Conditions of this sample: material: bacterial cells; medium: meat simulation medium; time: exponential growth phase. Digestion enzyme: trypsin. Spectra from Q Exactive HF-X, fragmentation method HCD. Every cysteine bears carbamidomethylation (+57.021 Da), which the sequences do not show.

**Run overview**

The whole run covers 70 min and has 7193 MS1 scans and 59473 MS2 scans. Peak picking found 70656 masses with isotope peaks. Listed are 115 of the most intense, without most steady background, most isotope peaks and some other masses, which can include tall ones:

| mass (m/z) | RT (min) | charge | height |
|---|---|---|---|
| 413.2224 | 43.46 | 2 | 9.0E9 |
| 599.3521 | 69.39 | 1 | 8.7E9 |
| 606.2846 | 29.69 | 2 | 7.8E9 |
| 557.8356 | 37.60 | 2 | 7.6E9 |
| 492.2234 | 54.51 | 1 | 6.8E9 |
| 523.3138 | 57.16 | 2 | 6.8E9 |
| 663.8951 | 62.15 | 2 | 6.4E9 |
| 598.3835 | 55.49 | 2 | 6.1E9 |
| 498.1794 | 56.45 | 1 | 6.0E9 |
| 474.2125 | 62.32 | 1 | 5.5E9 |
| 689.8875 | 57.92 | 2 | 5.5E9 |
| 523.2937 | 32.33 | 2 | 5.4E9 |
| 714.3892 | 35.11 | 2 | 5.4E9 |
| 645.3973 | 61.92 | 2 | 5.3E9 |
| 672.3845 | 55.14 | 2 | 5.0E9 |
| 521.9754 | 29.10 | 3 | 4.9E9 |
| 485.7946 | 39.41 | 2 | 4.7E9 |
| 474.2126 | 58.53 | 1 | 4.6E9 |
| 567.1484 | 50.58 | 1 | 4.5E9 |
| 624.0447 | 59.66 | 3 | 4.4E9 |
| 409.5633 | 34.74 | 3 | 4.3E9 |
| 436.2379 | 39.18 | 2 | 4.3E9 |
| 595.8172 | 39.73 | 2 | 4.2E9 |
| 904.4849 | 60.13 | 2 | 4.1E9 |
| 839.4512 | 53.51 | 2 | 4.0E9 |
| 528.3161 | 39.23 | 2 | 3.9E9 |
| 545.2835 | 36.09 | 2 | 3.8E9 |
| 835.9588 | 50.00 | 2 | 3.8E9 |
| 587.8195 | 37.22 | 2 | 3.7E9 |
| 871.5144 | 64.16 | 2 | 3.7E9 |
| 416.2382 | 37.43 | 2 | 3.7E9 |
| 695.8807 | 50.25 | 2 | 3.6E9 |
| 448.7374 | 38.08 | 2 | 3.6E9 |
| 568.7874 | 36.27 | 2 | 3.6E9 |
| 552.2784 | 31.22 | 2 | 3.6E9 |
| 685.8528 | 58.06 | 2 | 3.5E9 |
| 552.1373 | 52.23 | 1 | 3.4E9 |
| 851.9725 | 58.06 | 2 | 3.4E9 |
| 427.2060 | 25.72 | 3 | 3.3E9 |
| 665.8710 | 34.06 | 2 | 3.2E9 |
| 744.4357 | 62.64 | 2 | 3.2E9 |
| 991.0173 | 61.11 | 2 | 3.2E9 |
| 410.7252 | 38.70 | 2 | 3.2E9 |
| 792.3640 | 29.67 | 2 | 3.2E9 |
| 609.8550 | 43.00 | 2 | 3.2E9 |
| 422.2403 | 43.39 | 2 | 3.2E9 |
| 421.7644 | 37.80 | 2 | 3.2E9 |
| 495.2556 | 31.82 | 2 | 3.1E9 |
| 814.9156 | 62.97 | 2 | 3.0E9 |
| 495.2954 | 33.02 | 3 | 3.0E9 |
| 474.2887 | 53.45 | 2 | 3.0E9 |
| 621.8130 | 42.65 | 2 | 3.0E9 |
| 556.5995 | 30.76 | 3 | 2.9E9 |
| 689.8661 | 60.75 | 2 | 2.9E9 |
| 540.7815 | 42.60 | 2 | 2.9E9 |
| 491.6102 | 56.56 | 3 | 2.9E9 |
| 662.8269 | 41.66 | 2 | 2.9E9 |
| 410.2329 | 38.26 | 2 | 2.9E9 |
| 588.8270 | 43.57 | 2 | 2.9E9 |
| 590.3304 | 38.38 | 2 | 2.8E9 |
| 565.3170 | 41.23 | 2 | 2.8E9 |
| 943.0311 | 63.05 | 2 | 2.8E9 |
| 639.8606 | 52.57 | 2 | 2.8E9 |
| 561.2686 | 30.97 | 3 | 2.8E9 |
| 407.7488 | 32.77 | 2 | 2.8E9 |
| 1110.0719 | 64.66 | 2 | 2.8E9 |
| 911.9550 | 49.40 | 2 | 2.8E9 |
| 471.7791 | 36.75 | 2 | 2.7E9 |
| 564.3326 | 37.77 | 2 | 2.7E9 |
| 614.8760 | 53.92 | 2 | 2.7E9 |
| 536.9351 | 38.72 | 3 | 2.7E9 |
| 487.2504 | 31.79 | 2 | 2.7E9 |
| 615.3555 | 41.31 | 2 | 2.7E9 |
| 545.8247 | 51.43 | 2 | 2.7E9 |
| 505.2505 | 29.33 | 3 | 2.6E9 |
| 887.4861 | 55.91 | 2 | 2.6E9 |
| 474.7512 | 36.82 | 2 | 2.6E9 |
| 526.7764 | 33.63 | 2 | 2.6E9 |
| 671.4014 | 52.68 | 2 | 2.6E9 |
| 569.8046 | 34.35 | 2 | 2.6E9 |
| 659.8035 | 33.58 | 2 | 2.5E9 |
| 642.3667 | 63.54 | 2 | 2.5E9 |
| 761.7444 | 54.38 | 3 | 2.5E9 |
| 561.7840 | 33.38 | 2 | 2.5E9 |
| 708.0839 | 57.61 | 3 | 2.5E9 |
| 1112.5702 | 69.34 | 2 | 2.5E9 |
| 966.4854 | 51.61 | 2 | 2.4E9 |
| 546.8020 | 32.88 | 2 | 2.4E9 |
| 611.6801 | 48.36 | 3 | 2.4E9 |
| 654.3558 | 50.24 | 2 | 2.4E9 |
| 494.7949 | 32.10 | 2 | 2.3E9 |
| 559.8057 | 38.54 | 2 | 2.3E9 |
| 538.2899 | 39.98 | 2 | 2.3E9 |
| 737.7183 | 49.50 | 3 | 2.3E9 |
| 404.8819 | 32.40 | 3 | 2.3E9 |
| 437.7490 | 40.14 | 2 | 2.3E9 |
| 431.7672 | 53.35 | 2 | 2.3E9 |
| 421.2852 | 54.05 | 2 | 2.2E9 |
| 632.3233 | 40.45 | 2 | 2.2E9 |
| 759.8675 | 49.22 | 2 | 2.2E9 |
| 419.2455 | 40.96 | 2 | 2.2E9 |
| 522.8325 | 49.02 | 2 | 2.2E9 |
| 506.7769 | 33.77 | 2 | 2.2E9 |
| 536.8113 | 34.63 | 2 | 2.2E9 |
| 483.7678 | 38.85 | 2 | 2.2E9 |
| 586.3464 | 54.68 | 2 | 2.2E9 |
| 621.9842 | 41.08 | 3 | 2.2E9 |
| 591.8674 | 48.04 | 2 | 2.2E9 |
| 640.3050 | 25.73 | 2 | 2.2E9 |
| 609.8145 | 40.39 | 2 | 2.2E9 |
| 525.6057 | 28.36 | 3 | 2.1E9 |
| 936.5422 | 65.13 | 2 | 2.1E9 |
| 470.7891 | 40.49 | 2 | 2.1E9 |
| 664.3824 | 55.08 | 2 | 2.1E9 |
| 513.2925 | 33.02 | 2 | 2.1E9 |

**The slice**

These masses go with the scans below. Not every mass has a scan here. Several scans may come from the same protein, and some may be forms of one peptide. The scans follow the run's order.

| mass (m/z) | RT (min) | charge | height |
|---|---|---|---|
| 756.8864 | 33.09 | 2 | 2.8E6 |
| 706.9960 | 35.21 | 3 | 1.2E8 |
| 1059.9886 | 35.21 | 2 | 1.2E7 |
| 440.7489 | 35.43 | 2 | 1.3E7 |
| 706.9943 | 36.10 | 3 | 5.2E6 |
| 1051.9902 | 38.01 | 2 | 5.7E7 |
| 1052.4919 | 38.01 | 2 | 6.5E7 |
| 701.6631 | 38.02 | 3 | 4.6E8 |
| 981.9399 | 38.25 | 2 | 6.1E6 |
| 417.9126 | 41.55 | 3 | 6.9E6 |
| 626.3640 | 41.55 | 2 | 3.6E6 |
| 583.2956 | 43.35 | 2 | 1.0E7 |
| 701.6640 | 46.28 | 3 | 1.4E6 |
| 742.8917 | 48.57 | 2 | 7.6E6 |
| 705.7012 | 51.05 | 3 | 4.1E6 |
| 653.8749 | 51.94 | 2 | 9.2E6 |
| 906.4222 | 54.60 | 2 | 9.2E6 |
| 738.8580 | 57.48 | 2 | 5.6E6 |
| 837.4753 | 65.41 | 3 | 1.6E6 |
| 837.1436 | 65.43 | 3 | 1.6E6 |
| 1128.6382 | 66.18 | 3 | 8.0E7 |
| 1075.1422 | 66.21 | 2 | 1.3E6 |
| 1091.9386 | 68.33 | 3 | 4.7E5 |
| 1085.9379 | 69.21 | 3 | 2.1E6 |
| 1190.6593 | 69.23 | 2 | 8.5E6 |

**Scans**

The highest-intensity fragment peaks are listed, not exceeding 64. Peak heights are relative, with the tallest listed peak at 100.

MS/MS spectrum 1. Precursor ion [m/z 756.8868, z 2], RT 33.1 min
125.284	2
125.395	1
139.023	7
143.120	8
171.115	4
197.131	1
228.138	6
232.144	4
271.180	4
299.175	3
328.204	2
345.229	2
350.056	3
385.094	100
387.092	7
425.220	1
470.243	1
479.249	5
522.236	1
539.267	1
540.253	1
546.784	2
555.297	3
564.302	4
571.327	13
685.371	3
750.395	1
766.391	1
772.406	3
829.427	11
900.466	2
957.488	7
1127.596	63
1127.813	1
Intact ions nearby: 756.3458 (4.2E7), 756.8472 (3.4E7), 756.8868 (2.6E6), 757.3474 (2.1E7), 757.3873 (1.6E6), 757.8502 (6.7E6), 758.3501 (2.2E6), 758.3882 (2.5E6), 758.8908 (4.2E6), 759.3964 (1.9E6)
Peak assignments: y9²⁺ (546.784) | y6 (766.391)
Candidates:
  GYEAVQVGYQDKR (tentative, 45%)

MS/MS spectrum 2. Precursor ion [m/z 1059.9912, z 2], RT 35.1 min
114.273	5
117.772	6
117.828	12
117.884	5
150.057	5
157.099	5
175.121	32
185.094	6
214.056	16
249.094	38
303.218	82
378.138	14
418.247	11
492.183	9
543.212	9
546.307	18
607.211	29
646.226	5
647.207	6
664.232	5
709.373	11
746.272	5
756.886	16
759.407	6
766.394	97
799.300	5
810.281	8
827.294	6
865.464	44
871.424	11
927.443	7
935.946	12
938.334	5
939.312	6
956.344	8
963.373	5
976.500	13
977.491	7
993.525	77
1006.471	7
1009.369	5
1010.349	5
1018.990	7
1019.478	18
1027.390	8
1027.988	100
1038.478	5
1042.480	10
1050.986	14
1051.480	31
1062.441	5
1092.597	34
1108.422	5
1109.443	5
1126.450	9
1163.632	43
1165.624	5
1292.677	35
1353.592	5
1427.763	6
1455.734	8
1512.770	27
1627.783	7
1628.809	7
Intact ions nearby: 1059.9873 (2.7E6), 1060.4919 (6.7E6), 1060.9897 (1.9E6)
Peak assignments: p-CH4SO²⁺ (1027.988) | y6 (766.394) | y2 (303.218) | y8 (993.525) | y7 (865.464) | y10 (1163.632) | b2 (249.094) | y11 (1292.677) | y9 (1092.597) | y1 (175.121) | p-NH3²⁺ (1051.480) | b5 (607.211) | y13 (1512.770) | y4 (546.307) | y13²⁺ (756.886) | p-H2O²⁺ (1050.986) | b3 (378.138) | y8-NH3 (976.500) | y16²⁺ (935.946) | y5 (709.373) | y3 (418.247) | y15²⁺ (871.424) | b5-CH4SO (543.212) | b4 (492.183) | b10 (1126.450) | b9 (1027.390) | y12 (1455.734) | b8 (956.344) | y14 (1627.783) | b6-NH3 (647.207) | b2-CH4SO (185.094) | b8-NH3 (939.312) | b7 (827.294) | b9-H2O (1009.369) | a7 (799.300) | b9-NH3 (1010.349) | b8-H2O (938.334) | b12 (1353.592) | b6-H2O (646.226) | b6 (664.232) | VG internal (157.099)
Candidates:
  TM[Oxidation]ENDGYEAVQVGYQDKR (firm, 99%)

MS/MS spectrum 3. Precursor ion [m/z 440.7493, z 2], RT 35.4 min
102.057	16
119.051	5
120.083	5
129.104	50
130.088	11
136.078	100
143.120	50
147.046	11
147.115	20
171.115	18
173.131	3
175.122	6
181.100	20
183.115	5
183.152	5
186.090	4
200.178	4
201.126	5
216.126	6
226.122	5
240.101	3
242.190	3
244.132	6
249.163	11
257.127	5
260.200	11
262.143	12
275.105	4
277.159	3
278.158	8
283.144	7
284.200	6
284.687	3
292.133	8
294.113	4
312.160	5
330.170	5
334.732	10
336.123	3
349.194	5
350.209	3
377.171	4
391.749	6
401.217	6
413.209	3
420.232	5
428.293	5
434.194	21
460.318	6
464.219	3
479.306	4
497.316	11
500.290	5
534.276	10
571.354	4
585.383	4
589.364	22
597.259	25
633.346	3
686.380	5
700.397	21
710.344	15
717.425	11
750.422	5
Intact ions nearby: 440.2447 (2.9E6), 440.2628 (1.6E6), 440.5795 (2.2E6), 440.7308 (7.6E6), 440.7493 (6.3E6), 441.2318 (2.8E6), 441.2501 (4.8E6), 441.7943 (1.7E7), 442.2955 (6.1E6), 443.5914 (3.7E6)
Peak assignments: Y immonium (136.078) | y1-H2O (129.104) | y5 (589.364) | y6-NH3 (700.397) | y1 (147.115) | E immonium (102.057) | y6 (717.425) | y2 (260.200) | y1-NH3 (130.088) | b2 (292.133) | y4 (460.318) | ESI internal (330.170) | ESI-H2O internal (312.160) | b2-NH3 (275.105) | y5-H2O (571.354) | y6-H2O²⁺ (350.209) | y2-H2O (242.190)
Candidates:
  YQESILK (firm, 99%)
Likely interfering peptide: KVTVEEVNAAMK, 3+, precursor 440.25. Ions: y2 (278.158) | y3 (349.194) | y4 (420.232) | b4 (428.293) | y5 (534.276) | y6 (633.346) | b6 (686.380)

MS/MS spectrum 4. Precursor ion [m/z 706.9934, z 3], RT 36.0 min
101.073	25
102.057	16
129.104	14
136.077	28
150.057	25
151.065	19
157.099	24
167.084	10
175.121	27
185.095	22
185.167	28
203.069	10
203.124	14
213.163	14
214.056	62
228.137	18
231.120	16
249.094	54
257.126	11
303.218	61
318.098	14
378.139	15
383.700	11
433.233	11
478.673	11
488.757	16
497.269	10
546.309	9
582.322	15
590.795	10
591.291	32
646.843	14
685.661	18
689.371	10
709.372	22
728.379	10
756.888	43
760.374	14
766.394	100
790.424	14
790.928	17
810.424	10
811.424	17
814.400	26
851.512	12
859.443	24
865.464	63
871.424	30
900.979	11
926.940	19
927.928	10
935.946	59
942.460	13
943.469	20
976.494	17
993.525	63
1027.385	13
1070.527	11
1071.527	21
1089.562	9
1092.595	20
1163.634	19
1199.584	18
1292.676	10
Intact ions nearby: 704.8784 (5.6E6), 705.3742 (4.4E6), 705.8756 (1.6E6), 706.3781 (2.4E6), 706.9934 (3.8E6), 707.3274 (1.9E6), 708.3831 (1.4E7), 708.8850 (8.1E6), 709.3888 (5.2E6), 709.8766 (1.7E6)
The same neutral mass as scan 2, at another charge. The peaks in common include that scan's y7, y8, y9, y10, y11, y13²⁺, y15²⁺ and y16²⁺.
Peak assignments: y6 (766.394) | y8 (993.525) | y7 (865.464) | y2 (303.218) | y16²⁺ (935.946) | b2 (249.094) | y13²⁺ (756.888) | y15²⁺ (871.424) | Y immonium (136.077) | y1 (175.121) | y14²⁺ (814.400) | Q immonium (101.073) | VG internal (157.099) | b2-CH4SO (185.095) | y5 (709.372) | y9 (1092.595) | y16-H2O²⁺ (926.940) | y10 (1163.634) | VQ internal (228.137) | p-CH4SO³⁺ (685.661) | y8-NH3 (976.494) | y8-NH3²⁺ (488.757) | E immonium (102.057) | y10²⁺ (582.322) | b3 (378.139) | VG-CO internal (129.104) | y11²⁺ (646.843) | b9 (1027.385) | y6²⁺ (383.700) | y7²⁺ (433.233) | y8²⁺ (497.269) | y12²⁺ (728.379) | y11 (1292.676) | y4 (546.309)
Candidates:
  TM[Oxidation]ENDGYEAVQVGYQDKR (firm, 99%)

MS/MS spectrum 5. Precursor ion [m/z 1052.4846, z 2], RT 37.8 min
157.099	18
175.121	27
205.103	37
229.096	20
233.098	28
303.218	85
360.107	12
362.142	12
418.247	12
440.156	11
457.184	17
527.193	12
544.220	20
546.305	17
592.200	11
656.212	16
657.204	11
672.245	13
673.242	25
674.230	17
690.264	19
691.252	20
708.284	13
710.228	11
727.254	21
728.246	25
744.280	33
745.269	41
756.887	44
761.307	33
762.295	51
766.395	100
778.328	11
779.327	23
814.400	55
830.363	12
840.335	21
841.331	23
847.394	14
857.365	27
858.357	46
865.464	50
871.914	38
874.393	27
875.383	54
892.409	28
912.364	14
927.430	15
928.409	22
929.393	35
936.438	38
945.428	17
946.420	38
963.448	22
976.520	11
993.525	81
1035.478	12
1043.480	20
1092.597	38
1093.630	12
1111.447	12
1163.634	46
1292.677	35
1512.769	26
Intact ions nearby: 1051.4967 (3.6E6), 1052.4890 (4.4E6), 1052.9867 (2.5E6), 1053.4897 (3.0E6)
Compared with scan 4, this peptide measures about 15.00 Da lighter. Recurring here: scan 4's y6, y7, y8, y9, y10, y11, y13²⁺ and y14²⁺.
Peak assignments: y6 (766.395) | y2 (303.218) | y8 (993.525) | y14²⁺ (814.400) | y7 (865.464) | y10 (1163.634) | y13²⁺ (756.887) | y15²⁺ (871.914) | y9 (1092.597) | y16²⁺ (936.438) | a2 (205.103) | y11 (1292.677) | b2 (233.098) | y1 (175.121) | y13 (1512.769) | p-H2O²⁺ (1043.480) | VG internal (157.099) | y4 (546.305) | y16-H2O²⁺ (927.430) | EN[Deamidated]D internal (360.107) | y3 (418.247) | b10 (1111.447) | b3 (362.142) | b5 (592.200)
Candidates:
  TMEN[Deamidated]DGYEAVQVGYQDKR (firm, 99%)

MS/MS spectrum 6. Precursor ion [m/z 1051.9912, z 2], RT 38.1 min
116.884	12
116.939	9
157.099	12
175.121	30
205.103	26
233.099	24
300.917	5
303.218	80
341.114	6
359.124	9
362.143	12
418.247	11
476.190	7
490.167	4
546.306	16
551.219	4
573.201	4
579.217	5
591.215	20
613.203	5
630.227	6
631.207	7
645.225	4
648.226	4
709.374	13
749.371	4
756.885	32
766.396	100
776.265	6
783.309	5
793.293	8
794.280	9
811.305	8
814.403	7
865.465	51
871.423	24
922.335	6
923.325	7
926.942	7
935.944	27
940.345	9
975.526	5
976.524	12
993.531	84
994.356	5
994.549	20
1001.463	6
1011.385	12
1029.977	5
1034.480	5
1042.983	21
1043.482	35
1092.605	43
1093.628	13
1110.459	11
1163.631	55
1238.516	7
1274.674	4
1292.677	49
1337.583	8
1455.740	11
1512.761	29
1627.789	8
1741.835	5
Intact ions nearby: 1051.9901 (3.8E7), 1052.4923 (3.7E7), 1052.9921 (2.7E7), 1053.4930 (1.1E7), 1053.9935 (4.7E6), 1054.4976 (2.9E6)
Against scan 5, this peptide measures about 0.99 Da lighter. Shared peaks include scan 5's y6, y7, y8, y10, y11, y13, y13²⁺ and y14²⁺. Moved by the same mass, divided by the ion's charge: that scan's b5 to 591.215, b10 to 1110.459, y15²⁺ to 871.423, y16²⁺ to 935.944.
Peak assignments: y6 (766.396) | y8 (993.531) | y2 (303.218) | y10 (1163.631) | y7 (865.465) | y11 (1292.677) | p-NH3²⁺ (1043.482) | y13²⁺ (756.885) | y1 (175.121) | y13 (1512.761) | y16²⁺ (935.944) | a2 (205.103) | y15²⁺ (871.423) | b2 (233.099) | p-H2O²⁺ (1042.983) | b5 (591.215) | y4 (546.306) | y5 (709.374) | VG internal (157.099) | b3 (362.143) | b9 (1011.385) | y12 (1455.740) | y3 (418.247) | b10 (1110.459) | END internal (359.124) | b8 (940.345) | b7-NH3 (794.280) | y14 (1627.789) | b7 (811.305) | b7-H2O (793.293) | b12 (1337.583) | b8-NH3 (923.325) | y14²⁺ (814.403) | b6-NH3 (631.207) | b11 (1238.516) | y16-H2O²⁺ (926.942) | b4 (476.190) | y17²⁺ (1001.463) | END-H2O internal (341.114) | b6-H2O (630.227) | b8-H2O (922.335) | a7 (783.309) | y15 (1741.835) | b9-NH3 (994.356) | b5-H2O (573.201) | y11-H2O (1274.674) | MEND internal (490.167) | y6-NH3 (749.371)
Candidates:
  TMENDGYEAVQVGYQDKR (firm, 99%)

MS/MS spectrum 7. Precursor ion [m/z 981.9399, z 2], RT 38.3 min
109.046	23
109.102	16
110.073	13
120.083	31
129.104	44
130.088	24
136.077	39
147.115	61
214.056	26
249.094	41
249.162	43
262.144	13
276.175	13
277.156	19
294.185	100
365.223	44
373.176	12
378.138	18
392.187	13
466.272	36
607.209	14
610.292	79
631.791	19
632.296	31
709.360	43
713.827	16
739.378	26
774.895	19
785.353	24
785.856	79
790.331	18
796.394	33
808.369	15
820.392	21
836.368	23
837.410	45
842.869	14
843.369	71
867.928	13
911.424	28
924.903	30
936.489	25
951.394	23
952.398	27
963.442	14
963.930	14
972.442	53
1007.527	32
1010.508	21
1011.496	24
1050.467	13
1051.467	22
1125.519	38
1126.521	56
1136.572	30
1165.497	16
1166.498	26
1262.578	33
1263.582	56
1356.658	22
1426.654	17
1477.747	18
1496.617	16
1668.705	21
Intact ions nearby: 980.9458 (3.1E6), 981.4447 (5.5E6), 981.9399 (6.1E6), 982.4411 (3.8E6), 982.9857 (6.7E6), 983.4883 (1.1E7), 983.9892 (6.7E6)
Against scan 4, the neutral mass is about 156.09 Da lighter. The peaks in common include that scan's b2 and b3. Shifted by that mass: that scan's y6 to 610.292 (y5 here), y7 to 709.360 (y6 here), y9 to 936.489 (y8 here), y10 to 1007.527 (y9 here), y11 to 1136.572 (y10 here).
Peak assignments: y5 (610.292) | y1 (147.115) | y1-H2O (129.104) | y6 (709.360) | b2 (249.094) | Y immonium (136.077) | y9 (1007.527) | y10 (1136.572) | y8 (936.489) | y1-NH3 (130.088) | y12 (1356.658) | y7-NH3 (820.392) | b3 (378.138) | b5 (607.209) | y2 (262.144) | y3-NH3 (373.176)
Candidates:
  TM[Oxidation]ENDGYEAVQVGYQDK (firm, 99%)

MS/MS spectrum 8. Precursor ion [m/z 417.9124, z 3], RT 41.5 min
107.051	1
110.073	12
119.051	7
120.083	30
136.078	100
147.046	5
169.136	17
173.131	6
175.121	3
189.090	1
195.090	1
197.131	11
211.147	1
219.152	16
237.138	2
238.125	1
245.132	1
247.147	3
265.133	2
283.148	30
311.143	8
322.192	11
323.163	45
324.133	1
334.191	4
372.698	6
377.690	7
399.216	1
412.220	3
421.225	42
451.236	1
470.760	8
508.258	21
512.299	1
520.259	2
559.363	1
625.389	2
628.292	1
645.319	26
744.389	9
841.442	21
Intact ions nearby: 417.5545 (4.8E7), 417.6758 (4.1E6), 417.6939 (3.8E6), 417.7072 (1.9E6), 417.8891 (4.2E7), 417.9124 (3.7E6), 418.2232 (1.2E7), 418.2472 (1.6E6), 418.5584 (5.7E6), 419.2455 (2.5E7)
Peak assignments: H immonium (110.073) | y8³⁺ (322.192) | a2 (173.131) | y1 (175.121) | y5 (625.389) | y4 (512.299) | y3 (399.216)
Candidates:
  SISEPLLISHR (good, 90%)

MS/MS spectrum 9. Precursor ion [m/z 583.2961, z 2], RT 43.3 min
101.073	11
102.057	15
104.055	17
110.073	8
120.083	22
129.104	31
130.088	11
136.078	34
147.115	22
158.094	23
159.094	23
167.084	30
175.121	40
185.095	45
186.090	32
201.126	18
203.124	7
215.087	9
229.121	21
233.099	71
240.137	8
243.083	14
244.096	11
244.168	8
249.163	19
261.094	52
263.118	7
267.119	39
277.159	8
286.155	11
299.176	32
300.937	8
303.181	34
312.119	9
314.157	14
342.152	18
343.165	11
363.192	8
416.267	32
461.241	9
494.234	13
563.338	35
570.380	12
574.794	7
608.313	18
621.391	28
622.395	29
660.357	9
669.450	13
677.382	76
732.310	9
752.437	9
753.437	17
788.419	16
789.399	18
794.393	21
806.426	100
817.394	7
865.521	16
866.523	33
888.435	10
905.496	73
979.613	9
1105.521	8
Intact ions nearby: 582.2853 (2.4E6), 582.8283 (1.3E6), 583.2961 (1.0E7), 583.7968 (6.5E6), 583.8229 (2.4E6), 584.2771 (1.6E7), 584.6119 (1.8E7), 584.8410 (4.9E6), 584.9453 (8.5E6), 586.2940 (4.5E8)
Peak assignments: y6 (806.426) | y5 (677.382) | y7 (905.496) | a2 (233.099) | b2 (261.094) | y1 (175.121) | y4 (563.338) | y2 (303.181) | y3 (416.267) | y1-NH3 (158.094) | F immonium (120.083) | VE internal (229.121) | b3-H2O (342.152) | VE-CO internal (201.126) | y6-NH3 (789.399) | M immonium (104.055) | y6-H2O (788.419) | a1 (102.057) | b2-H2O (243.083) | VEN internal (343.165) | EN internal (244.096) | y2-NH3 (286.155) | Q immonium (101.073) | b6-H2O (732.310) | y5-NH3 (660.357)
Candidates:
  EMVENFIQR (firm, 99%)

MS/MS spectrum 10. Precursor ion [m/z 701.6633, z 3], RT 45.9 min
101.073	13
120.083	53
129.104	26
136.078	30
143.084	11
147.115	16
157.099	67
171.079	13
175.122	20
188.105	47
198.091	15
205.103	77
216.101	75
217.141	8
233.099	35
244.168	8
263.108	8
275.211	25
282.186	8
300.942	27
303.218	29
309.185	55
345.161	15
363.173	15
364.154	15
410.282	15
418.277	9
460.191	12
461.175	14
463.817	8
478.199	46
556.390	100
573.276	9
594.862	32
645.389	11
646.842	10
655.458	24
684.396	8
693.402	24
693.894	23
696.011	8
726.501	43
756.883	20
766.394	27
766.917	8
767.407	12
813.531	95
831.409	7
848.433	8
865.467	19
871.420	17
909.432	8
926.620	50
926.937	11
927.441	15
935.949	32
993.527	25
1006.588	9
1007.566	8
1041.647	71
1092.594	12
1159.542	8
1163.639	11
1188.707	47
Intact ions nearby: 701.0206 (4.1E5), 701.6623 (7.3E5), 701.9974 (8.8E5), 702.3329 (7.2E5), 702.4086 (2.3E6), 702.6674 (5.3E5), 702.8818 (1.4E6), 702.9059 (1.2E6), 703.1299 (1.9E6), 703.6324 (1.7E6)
Same neutral mass as scan 6, in a different charge state, but 8 min later. The peaks in common include that scan's y2, y6, y7, y8, y10, y13²⁺, y15²⁺ and y16²⁺.
Peak assignments: a2 (205.103) | b2 (233.099) | y16²⁺ (935.949) | Y immonium (136.078) | y2 (303.218) | y6 (766.394) | y8 (993.527) | y13²⁺ (756.883) | y1 (175.122) | y7 (865.467) | y15²⁺ (871.420) | y16-NH3²⁺ (927.441) | YEA internal (364.154) | Q immonium (101.073) | y9 (1092.594) | y10 (1163.639) | y16-H2O²⁺ (926.937) | y11²⁺ (646.842) | y7-NH3 (848.433)
Candidates:
  TMENDGYEAVQVGYQDKR (firm, 99%)
Likely interfering peptide: NTFDLSAVPAIKK, 2+, precursor 702.41. Ions: y1 (147.115) | b2 (216.101) | y2 (275.211) | b3 (363.173) | b4 (478.199) | y5 (556.390) | y6 (655.458) | y7 (726.501) | y8 (813.531) | y9 (926.620) | y10 (1041.647) | y11 (1188.707)

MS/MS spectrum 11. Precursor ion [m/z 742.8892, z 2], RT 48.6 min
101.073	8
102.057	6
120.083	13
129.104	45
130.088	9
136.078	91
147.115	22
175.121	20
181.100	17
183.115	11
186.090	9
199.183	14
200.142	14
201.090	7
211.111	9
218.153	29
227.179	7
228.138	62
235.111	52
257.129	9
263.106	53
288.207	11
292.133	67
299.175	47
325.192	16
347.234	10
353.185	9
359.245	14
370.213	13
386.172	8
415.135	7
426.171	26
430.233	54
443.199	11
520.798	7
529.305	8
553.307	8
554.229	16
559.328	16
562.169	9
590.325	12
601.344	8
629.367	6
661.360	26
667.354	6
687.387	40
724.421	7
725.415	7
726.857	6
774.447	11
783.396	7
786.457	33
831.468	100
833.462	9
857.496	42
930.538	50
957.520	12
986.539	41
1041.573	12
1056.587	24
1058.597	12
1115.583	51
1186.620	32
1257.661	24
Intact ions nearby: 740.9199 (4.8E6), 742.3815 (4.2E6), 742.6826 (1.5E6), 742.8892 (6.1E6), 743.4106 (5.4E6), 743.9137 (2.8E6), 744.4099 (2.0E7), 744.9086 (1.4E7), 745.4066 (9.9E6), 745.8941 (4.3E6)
Peak assignments: y8 (831.468) | Y immonium (136.078) | b2 (263.106) | a2 (235.111) | y9 (930.538) | LAN internal (299.175) | y1-H2O (129.104) | y6 (661.360) | b3 (426.171) | y1 (147.115) | b4 (554.229) | F immonium (120.083) | y10 (1058.597) | y5 (590.325) | y10-NH3 (1041.573) | y7 (774.447) | y3 (347.234) | y1-NH3 (130.088) | Q immonium (101.073) | y10-H2O²⁺ (520.798) | E immonium (102.057)
Candidates:
  DFYQVGLANETVK picked at isotope +1 (firm, 99%)

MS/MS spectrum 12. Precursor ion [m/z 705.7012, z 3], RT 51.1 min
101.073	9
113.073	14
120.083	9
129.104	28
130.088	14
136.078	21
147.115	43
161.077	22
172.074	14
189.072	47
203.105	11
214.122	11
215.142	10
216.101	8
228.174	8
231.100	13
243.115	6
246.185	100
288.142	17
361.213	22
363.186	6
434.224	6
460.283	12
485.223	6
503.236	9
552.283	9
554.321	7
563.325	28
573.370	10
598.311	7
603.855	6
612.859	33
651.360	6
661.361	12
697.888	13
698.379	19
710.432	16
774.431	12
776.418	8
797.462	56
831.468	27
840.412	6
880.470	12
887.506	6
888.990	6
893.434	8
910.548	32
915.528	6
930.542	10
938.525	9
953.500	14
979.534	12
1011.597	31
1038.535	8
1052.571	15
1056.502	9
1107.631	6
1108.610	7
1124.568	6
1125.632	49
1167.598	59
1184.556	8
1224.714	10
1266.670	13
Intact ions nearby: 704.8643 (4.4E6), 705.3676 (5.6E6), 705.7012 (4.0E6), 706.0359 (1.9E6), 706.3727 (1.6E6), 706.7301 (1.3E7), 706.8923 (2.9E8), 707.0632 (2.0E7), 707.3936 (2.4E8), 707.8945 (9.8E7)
Peak assignments: y2 (246.185) | y1 (147.115) | y1-H2O (129.104) | y8 (831.468) | Y immonium (136.078) | y1-NH3 (130.088) | b2 (231.100) | y6 (661.361) | a2 (203.105) | y9 (930.542) | b8 (1056.502) | F immonium (120.083) | Q immonium (101.073) | b7 (893.434) | b9 (1184.556) | y2-H2O (228.174)
Candidates:
  TEMIRDFYQVGLANETVK picked at isotope +1 (firm, 99%)

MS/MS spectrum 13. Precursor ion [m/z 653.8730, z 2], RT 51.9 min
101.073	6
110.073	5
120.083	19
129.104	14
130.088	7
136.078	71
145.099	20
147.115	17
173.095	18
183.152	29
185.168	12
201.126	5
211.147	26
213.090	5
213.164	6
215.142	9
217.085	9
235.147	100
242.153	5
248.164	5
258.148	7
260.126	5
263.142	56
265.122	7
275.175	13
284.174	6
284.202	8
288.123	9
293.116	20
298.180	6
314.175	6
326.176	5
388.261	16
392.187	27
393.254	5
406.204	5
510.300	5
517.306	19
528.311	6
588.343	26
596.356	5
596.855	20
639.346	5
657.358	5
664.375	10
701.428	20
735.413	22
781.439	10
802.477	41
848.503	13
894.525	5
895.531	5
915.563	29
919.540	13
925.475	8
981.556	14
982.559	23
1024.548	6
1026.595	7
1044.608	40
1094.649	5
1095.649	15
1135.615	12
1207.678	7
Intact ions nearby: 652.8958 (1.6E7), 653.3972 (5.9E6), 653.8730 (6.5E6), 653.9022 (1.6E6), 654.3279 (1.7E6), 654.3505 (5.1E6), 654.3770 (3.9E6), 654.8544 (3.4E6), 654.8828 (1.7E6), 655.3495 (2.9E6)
Peak assignments: a2 (235.147) | Y immonium (136.078) | b2 (263.142) | y7 (802.477) | y9 (1044.608) | y8 (915.563) | b3 (392.187) | y5 (588.343) | YE internal (293.116) | y6 (701.428) | y4 (517.306) | y1 (147.115) | y3 (388.261) | y1-H2O (129.104) | y2 (275.175) | LT internal (215.142) | YE-CO internal (265.122) | y2-NH3 (258.148) | y1-NH3 (130.088) | y9-H2O (1026.595) | y10 (1207.678) | LAE internal (314.175) | Q immonium (101.073) | YEL internal (406.204) | LQ internal (242.153)
Candidates:
  VYELTLAELQK (firm, 99%)
Likely interfering peptide: TASEALAFAEAVK, 2+, precursor 654.35. Ions: b2 (173.095) | b3 (260.126) | y6 (664.375) | y7 (735.413) | y8 (848.503) | y9 (919.540) | y11 (1135.615)

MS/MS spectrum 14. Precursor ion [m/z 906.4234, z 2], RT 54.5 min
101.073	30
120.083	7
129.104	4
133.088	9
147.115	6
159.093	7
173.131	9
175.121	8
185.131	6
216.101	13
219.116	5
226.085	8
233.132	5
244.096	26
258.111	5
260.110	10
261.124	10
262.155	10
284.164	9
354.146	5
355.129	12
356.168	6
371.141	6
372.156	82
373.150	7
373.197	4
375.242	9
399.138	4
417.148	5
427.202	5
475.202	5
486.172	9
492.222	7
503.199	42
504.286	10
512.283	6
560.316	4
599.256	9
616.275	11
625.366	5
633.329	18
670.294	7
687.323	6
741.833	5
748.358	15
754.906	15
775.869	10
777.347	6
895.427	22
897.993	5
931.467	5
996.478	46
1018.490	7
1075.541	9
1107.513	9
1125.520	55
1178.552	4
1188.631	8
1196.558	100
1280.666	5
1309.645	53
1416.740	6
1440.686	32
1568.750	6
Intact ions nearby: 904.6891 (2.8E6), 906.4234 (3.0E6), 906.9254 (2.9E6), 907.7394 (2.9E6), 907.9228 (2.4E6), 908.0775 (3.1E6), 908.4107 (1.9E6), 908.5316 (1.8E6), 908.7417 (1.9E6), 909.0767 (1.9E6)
Peak assignments: y10 (1196.558) | b3 (372.156) | y9 (1125.520) | y11 (1309.645) | y8 (996.478) | b4 (503.199) | y12 (1440.686) | Q immonium (101.073) | b2 (244.096) | y7 (895.427) | y5 (633.329) | y6 (748.358) | a2 (216.101) | b3-NH3 (355.129) | QM internal (260.110) | y4 (504.286) | y13-H2O²⁺ (775.869) | y2 (262.155) | y9-H2O (1107.513) | b5-NH3 (599.256) | y3 (375.242) | b4-NH3 (486.172) | y1 (175.121) | b2-H2O (226.085) | F immonium (120.083) | b6-NH3 (670.294) | LA internal (185.131) | b6 (687.323) | y13 (1568.750) | b3-H2O (354.146) | EQ internal (258.111) | a4 (475.202) | QML internal (373.197) | y10-H2O (1178.552)
Candidates:
  NEQMLAETFDEELSR (firm, 99%)

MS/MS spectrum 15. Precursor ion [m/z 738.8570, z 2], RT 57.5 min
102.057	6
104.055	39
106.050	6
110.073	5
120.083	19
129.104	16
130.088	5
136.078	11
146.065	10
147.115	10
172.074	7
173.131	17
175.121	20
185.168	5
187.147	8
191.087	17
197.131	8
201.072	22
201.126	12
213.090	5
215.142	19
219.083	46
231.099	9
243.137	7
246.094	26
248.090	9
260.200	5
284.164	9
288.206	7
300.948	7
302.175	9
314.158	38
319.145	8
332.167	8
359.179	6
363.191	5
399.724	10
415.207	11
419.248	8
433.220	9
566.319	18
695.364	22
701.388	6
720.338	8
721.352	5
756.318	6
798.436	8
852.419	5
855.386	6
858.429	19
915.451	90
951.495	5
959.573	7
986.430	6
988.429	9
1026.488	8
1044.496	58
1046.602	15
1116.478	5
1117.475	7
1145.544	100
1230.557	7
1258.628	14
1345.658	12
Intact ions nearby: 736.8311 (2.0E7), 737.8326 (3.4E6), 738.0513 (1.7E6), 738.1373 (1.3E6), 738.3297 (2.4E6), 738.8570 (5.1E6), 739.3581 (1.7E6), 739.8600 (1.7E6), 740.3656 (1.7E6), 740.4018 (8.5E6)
Peak assignments: y9 (1145.544) | y7 (915.451) | y8 (1044.496) | b2 (219.083) | M immonium (104.055) | b3-H2O (314.158) | b2-H2O (201.072) | y5 (695.364) | y1 (175.121) | y6 (858.429) | IT internal (215.142) | F immonium (120.083) | y4 (566.319) | a2 (191.087) | SI-CO internal (173.131) | y10 (1258.628) | SI internal (201.126) | y11 (1345.658) | b4-H2O (415.207) | Y immonium (136.078) | TE internal (231.099) | b4 (433.220) | SIT internal (302.175) | SIT-H2O internal (284.164) | y3 (419.248) | b3 (332.167) | IT-CO internal (187.147) | y8-H2O (1026.488) | IT-H2O internal (197.131) | y2 (288.206) | E immonium (102.057) | TE-H2O internal (213.090)
Candidates:
  MSITEGYEFMLR (firm, 99%)

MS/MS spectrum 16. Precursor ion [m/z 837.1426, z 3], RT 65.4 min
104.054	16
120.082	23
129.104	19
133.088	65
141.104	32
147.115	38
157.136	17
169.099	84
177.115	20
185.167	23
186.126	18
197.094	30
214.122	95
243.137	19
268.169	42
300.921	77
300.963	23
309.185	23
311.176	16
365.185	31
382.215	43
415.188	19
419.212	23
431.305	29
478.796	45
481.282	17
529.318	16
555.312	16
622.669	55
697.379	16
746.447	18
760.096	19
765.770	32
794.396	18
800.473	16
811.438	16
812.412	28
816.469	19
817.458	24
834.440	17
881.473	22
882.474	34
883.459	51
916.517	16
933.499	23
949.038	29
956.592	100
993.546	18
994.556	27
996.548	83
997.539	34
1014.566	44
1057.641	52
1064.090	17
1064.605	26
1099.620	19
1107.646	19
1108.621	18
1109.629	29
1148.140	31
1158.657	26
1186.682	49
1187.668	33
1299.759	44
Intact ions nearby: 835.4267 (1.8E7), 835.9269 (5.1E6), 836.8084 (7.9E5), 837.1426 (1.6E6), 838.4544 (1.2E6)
Peak assignments: y9 (956.592) | b2 (214.122) | y10 (1057.641) | y11 (1186.682) | y9²⁺ (478.796) | y12 (1299.759) | y19²⁺ (1014.566) | b4 (382.215) | PAV internal (268.169) | y1 (147.115) | y22³⁺ (765.770) | y22²⁺ (1148.140) | b4-NH3 (365.185) | b2-NH3 (197.094) | y4 (431.305) | y18²⁺ (949.038) | y1-H2O (129.104) | y21²⁺ (1099.620) | a2 (186.126) | y7 (746.447) | b5 (481.282) | y20²⁺ (1064.090) | M immonium (104.054) | y10²⁺ (529.318) | b3 (311.176)
Candidates:
  VNPAVMANLDALLETPLTVDGVKK picked at isotope +1 (firm, 99%)

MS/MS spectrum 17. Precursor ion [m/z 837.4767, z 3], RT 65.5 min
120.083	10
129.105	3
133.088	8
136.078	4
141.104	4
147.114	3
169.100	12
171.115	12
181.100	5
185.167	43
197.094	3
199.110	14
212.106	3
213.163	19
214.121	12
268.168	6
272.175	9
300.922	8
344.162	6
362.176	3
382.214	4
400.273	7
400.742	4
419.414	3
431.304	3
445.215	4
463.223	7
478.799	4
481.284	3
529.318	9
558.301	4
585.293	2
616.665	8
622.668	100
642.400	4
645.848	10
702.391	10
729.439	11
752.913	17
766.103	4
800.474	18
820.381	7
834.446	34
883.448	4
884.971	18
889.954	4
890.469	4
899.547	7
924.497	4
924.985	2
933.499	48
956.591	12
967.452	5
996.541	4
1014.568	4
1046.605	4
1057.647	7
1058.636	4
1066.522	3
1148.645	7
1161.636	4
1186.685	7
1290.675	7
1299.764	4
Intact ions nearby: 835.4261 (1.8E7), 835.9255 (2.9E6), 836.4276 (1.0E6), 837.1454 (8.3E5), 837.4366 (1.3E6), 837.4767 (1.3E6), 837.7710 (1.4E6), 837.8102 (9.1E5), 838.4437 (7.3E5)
Peak assignments: y9 (956.591) | b2 (214.121) | y10²⁺ (529.318) | y11 (1186.685) | y10 (1057.647) | b4 (382.214) | y12 (1299.764) | y9²⁺ (478.799) | y19²⁺ (1014.568) | b2-NH3 (197.094) | y4 (431.304) | y1-H2O (129.105) | b5 (481.284) | y1 (147.114)
Candidates:
  VNPAVMANLDALLETPLTVDGVKK picked at isotope +2 (good, 90%)

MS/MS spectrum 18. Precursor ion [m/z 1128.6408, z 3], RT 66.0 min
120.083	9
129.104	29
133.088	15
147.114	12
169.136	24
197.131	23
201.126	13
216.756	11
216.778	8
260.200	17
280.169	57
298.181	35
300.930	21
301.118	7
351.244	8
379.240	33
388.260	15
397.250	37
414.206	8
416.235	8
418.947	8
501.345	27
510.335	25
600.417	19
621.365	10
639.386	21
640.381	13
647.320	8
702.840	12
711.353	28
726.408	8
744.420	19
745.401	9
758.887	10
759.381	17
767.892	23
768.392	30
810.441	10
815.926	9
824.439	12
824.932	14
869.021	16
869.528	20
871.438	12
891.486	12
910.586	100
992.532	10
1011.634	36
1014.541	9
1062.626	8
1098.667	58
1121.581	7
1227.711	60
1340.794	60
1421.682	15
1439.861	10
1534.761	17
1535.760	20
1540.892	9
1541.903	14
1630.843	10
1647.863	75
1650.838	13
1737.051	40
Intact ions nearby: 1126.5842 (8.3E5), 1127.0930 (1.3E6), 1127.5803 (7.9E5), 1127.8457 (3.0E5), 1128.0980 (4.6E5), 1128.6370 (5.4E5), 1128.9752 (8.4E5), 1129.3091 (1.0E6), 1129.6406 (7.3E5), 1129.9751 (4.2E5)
Peak assignments: y8 (910.586) | b15 (1647.863) | y12 (1340.794) | y11 (1227.711) | y10 (1098.667) | PVT-H2O internal (280.169) | y16 (1737.051) | PVTV internal (397.250) | y9 (1011.634) | PVT internal (298.181) | b14²⁺ M+1 (768.392) | y1-H2O (129.104) | b13²⁺ (711.353) | y4 (501.345) | PVTVI internal (510.335) | PV-CO internal (169.136) | PV internal (197.131) | b14²⁺ (767.892) | y16²⁺ M+1 (869.528) | b14 M+1 (1535.760) | b7 (744.420) | y5 (600.417) | b14 (1534.761) | b14-NH3²⁺ (759.381) | y2 (260.200) | y16²⁺ (869.021) | b13 (1421.682) | y3 (388.260) | VT internal (201.126) | b8 (891.486) | b15²⁺ (824.439) | y1 (147.114) | b13-NH3²⁺ (702.840) | b14-H2O²⁺ (758.887) | b9 (992.532) | y13 (1439.861) | b15-NH3 (1630.843) | b15-NH3²⁺ (815.926) | F immonium (120.083) | b4 (416.235) | NGEL internal (414.206) | b7-H2O (726.408) | ENG internal (301.118) | b10 (1121.581)
Candidates:
  KVGMTQVFTENGELIPVTVIESTPNVVLQLK (firm, 99%)

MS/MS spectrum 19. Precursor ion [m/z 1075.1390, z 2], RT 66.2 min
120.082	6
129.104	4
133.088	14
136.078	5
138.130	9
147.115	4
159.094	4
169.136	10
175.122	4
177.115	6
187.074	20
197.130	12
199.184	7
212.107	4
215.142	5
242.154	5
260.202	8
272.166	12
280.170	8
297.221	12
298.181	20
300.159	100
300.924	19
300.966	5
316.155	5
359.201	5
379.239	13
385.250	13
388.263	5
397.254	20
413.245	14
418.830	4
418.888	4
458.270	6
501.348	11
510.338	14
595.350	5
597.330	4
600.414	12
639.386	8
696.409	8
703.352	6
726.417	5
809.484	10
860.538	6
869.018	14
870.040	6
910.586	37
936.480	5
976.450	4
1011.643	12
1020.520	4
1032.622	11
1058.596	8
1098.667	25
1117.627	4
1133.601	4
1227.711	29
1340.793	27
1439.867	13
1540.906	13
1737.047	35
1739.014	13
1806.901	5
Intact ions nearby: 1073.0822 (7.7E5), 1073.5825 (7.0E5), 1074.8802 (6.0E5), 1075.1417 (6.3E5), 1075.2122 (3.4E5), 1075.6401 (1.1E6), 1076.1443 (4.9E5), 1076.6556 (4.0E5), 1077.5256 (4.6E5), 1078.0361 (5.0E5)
Against scan 18, this peptide measures about 1234.64 Da lighter. The two peak together, so the shorter may have broken off the longer in the ion source. The peaks in common include that scan's y8, y9, y10, y11, y12, y13, y16 and y16²⁺.
Peak assignments: b3 (300.159) | y8 (910.586) | y16 (1737.047) | y11 (1227.711) | y12 (1340.793) | y10 (1098.667) | b2 (187.074) | PVT internal (298.181) | y16²⁺ (869.018) | b4 (413.245) | PVTVI internal (510.338) | y14 (1540.906) | a4 (385.250) | y13 (1439.867) | PV internal (197.130) | y9 (1011.643) | a3 (272.166) | y5 (600.414) | y4 (501.348) | PV-CO internal (169.136) | b8 (809.484) | PVT-H2O internal (280.170) | y2 (260.202) | y3 (388.263) | LQ internal (242.154) | y1 (147.115) | y1-H2O (129.104) | PN internal (212.107)
Candidates:
  GELIPVTVIESTPNVVLQLK (firm, 99%)

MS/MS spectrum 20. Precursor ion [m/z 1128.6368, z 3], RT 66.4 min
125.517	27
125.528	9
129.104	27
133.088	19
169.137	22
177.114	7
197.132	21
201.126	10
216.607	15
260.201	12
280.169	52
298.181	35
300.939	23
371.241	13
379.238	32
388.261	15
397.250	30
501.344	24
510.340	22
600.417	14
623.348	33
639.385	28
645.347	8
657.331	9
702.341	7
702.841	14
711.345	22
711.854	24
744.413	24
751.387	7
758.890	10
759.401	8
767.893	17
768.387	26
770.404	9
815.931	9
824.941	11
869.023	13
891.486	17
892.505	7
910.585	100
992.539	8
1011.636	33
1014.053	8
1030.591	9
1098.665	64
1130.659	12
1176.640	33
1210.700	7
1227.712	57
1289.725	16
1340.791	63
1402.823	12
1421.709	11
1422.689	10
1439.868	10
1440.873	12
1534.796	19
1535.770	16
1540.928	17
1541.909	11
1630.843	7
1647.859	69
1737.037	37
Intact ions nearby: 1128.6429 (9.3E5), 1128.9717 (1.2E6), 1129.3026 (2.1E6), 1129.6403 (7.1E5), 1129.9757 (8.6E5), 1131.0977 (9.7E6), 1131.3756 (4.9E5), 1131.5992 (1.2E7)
The same precursor as scan 18 and at about the same time. Shared peaks include scan 18's y8, y9, y10, y11, y12, y13, y16 and y16²⁺.
Peak assignments: y8 (910.585) | b15 (1647.859) | y10 (1098.665) | y12 (1340.791) | y11 (1227.712) | PVT-H2O internal (280.169) | y16 (1737.037) | PVT internal (298.181) | y9 (1011.636) | PVTV internal (397.250) | y1-H2O (129.104) | b7 (744.413) | y4 (501.344) | b13²⁺ (711.345) | PV-CO internal (169.137) | PV internal (197.132) | y14 (1540.928) | b14²⁺ (767.893) | b8 (891.486) | y3 (388.261) | y5 (600.417) | b13-NH3²⁺ (702.841) | y16²⁺ (869.023) | y2 (260.201) | y13 M+1 (1440.873) | b14-H2O²⁺ (758.890) | VT internal (201.126) | y13 (1439.868) | b6 (645.347) | b19-NH3²⁺ (1014.053) | b9 (992.539) | b15-NH3 (1630.843) | b13-H2O²⁺ (702.341)
Candidates:
  KVGMTQVFTENGELIPVTVIESTPNVVLQLK (firm, 99%)

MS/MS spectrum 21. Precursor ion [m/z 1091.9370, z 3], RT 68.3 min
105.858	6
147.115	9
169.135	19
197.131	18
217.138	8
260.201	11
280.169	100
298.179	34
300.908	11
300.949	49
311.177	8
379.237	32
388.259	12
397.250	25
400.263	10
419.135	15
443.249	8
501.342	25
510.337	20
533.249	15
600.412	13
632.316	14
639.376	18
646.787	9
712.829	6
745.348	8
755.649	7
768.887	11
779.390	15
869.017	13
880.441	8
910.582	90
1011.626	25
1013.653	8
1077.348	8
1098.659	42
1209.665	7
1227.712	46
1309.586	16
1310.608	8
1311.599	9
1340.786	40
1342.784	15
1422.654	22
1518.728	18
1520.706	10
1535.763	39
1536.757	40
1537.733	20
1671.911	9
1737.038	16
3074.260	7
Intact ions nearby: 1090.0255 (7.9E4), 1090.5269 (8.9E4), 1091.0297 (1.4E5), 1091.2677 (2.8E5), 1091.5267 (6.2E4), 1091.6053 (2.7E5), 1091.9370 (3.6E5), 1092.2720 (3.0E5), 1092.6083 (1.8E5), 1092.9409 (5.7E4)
Peak assignments: PVT-H2O internal (280.169) | y8 (910.582) | y11 (1227.712) | y10 (1098.659) | b14 M+1 (1536.757) | y12 (1340.786) | b14 (1535.763) | PVT internal (298.179) | PVTV internal (397.250) | y4 (501.342) | y9 (1011.626) | b13 (1422.654) | PVTVI internal (510.337) | PV-CO internal (169.135) | b14-NH3 (1518.728) | PV internal (197.131) | PVTVIE internal (639.376) | y16 (1737.038) | b12 (1309.586) | b7 (779.390) | b5 (533.249) | b6 (632.316) | y16²⁺ (869.017) | y5 (600.412) | y3 (388.259) | y2 (260.201) | y1 (147.115) | b8 (880.441) | PNV internal (311.177) | y11-H2O (1209.665)
Candidates:
  VGM[Oxidation]TQVFTENGELIPVTVIESTPNVVLQLK picked at isotope +2 (firm, 99%)

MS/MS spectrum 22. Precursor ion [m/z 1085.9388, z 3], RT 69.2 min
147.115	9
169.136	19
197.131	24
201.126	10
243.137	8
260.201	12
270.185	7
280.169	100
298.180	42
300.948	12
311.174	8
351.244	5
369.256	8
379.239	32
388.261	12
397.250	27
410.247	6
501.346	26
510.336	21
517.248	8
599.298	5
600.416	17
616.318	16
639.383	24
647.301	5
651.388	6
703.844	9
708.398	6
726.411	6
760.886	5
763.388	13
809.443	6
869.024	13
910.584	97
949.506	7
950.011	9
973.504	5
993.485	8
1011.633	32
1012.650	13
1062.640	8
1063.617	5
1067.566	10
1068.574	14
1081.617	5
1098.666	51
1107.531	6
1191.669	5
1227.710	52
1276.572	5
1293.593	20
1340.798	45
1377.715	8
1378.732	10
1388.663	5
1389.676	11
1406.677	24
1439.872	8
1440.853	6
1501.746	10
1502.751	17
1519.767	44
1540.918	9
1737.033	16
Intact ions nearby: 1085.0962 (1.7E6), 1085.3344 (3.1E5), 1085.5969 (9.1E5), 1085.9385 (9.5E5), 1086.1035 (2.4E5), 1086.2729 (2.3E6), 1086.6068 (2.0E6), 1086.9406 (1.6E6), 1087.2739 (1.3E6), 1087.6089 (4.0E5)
Relative to scan 20, the neutral mass is about 128.09 Da lighter. Recurring here: that scan's y9, y10, y11, y12, y13, y14, y16 and y16²⁺. Moved by the same mass: that scan's b6 to 517.248 (b5 here), b7 to 616.318 (b6 here), b8 to 763.388 (b7 here), b15 to 1519.767 (b14 here).
Peak assignments: PVT-H2O internal (280.169) | y8 (910.584) | y11 (1227.710) | y10 (1098.666) | y12 (1340.798) | b14 (1519.767) | PVT internal (298.180) | y9 (1011.633) | PVTV internal (397.250) | y4 (501.346) | b13 (1406.677) | PV internal (197.131) | PVTVIE internal (639.383) | PVTVI internal (510.336) | b12 (1293.593) | PV-CO internal (169.136) | y5 (600.416) | b14-NH3 (1502.751) | y16 (1737.033) | b6 (616.318) | y16²⁺ (869.024) | b7 (763.388) | y3 (388.261) | y2 (260.201) | VT internal (201.126) | b14-H2O (1501.746) | y14 (1540.918) | y1 (147.115) | b9 (993.485) | y13 (1439.872) | EL internal (243.137) | PNV internal (311.174) | b5 (517.248) | PNVV internal (410.247) | PNVVLQ internal (651.388) | b10 (1107.531) | b13-H2O (1388.663) | b6-NH3 (599.298) | b12-NH3 (1276.572)
Candidates:
  VGMTQVFTENGELIPVTVIESTPNVVLQLK (firm, 99%)

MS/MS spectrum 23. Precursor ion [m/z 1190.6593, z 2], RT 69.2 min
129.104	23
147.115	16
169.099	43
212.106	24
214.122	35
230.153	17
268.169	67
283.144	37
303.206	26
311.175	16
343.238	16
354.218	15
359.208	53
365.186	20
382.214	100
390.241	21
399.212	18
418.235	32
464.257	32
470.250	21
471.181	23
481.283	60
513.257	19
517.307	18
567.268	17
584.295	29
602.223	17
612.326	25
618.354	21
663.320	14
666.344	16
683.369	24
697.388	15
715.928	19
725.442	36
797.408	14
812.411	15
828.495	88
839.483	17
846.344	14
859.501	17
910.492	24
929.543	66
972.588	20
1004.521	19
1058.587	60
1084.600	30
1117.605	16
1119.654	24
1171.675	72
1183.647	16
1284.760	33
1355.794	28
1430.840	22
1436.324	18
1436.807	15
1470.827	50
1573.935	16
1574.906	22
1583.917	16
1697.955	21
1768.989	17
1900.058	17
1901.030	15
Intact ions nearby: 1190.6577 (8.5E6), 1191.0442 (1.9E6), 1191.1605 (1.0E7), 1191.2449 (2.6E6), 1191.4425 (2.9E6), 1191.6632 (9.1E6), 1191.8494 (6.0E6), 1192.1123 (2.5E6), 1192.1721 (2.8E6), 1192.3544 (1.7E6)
Peak assignments: b4 (382.214) | y8 (828.495) | y11 (1171.675) | PAV internal (268.169) | y9 (929.543) | y10 (1058.587) | b5 (481.283) | y14 (1470.827) | PA internal (169.099) | NPA internal (283.144) | b2 (214.122) | y12 (1284.760) | y4 (418.235) | b5-NH3 (464.257) | PAVMAN internal (584.295) | y13 (1355.794) | y3 (303.206) | b6 (612.326) | NP internal (212.106) | b9 (910.492) | b7 (683.369) | y1-H2O (129.104) | PAVMA internal (470.250) | y6 (618.354) | y16 (1697.955) | b4-NH3 (365.186) | PAVM internal (399.212) | y5 (517.307) | y17 (1768.989) | b3 (311.175) | y15 (1583.917) | y1 (147.115) | a4 (354.218) | b8 (797.408)
Candidates:
  VNPAVMANLDALLETPLTVDGVK (firm, 98%)

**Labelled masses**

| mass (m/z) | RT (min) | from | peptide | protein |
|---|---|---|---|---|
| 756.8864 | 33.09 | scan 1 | GYEAVQVGYQDKR (only a guess) | rplC, if the peptide is right |
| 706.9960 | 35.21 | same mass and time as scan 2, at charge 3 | TM[Oxidation]ENDGYEAVQVGYQDKR | rplC |
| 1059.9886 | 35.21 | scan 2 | TM[Oxidation]ENDGYEAVQVGYQDKR | rplC |
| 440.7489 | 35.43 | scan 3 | YQESILK | GP-PDE domain-containing protein (A0A7Z8D105) |
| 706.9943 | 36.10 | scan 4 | TM[Oxidation]ENDGYEAVQVGYQDKR | rplC |
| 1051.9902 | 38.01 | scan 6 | TMENDGYEAVQVGYQDKR | rplC |
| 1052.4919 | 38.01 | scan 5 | TMEN[Deamidated]DGYEAVQVGYQDKR | rplC |
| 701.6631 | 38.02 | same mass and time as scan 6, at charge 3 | TMENDGYEAVQVGYQDKR | rplC |
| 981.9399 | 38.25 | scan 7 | TM[Oxidation]ENDGYEAVQVGYQDK | rplC |
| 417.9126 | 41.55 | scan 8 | SISEPLLISHR | GP-PDE domain-containing protein (A0A7Z8D105) |
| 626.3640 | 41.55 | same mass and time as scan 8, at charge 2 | SISEPLLISHR | GP-PDE domain-containing protein (A0A7Z8D105) |
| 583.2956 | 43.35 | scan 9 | EMVENFIQR | GP-PDE domain-containing protein (A0A7Z8D105) |
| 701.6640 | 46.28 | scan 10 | TMENDGYEAVQVGYQDKR | rplC |
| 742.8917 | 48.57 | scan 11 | DFYQVGLANETVK picked at isotope +1 | lipL |
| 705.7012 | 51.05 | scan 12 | TEMIRDFYQVGLANETVK picked at isotope +1 | lipL |
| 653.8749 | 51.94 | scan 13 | VYELTLAELQK | GP-PDE domain-containing protein (A0A7Z8D105) |
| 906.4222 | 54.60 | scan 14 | NEQMLAETFDEELSR | lipL |
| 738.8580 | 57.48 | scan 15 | MSITEGYEFMLR | lipL |
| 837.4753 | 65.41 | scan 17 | VNPAVMANLDALLETPLTVDGVKK picked at isotope +2 | lipL |
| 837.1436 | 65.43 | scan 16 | VNPAVMANLDALLETPLTVDGVKK picked at isotope +1 | lipL |
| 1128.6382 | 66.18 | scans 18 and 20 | KVGMTQVFTENGELIPVTVIESTPNVVLQLK | rplC |
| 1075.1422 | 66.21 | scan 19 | GELIPVTVIESTPNVVLQLK | rplC |
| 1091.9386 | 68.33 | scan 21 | VGM[Oxidation]TQVFTENGELIPVTVIESTPNVVLQLK picked at isotope +2 | rplC |
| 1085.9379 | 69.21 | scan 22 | VGMTQVFTENGELIPVTVIESTPNVVLQLK | rplC |
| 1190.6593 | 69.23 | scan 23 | VNPAVMANLDALLETPLTVDGVK | lipL |

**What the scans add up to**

- Scans 2, 4, 5, 6, 7, 10, 18, 19, 20, 21 and 22: 5 peptides of Large ribosomal subunit protein uL3 (rplC, A0A2R7ZTX4). These scans cover residues 9-57 of its 211 residues. Scan 1 may belong here too.
- Scans 3, 8, 9 and 13: 4 peptides of GP-PDE domain-containing protein (CKN69_04095, A0A7Z8D105). These scans cover residues 348-358, 414-424 and 466-481 of its 604 residues.
- Scans 11, 12, 14, 15, 16, 17 and 23: 6 peptides of Octanoyl-[GcvH]:protein N-octanoyltransferase (lipL, A0A2R7ZVJ7). These scans cover residues 116-127, 191-208, 214-237 and 274-288 of its 288 residues.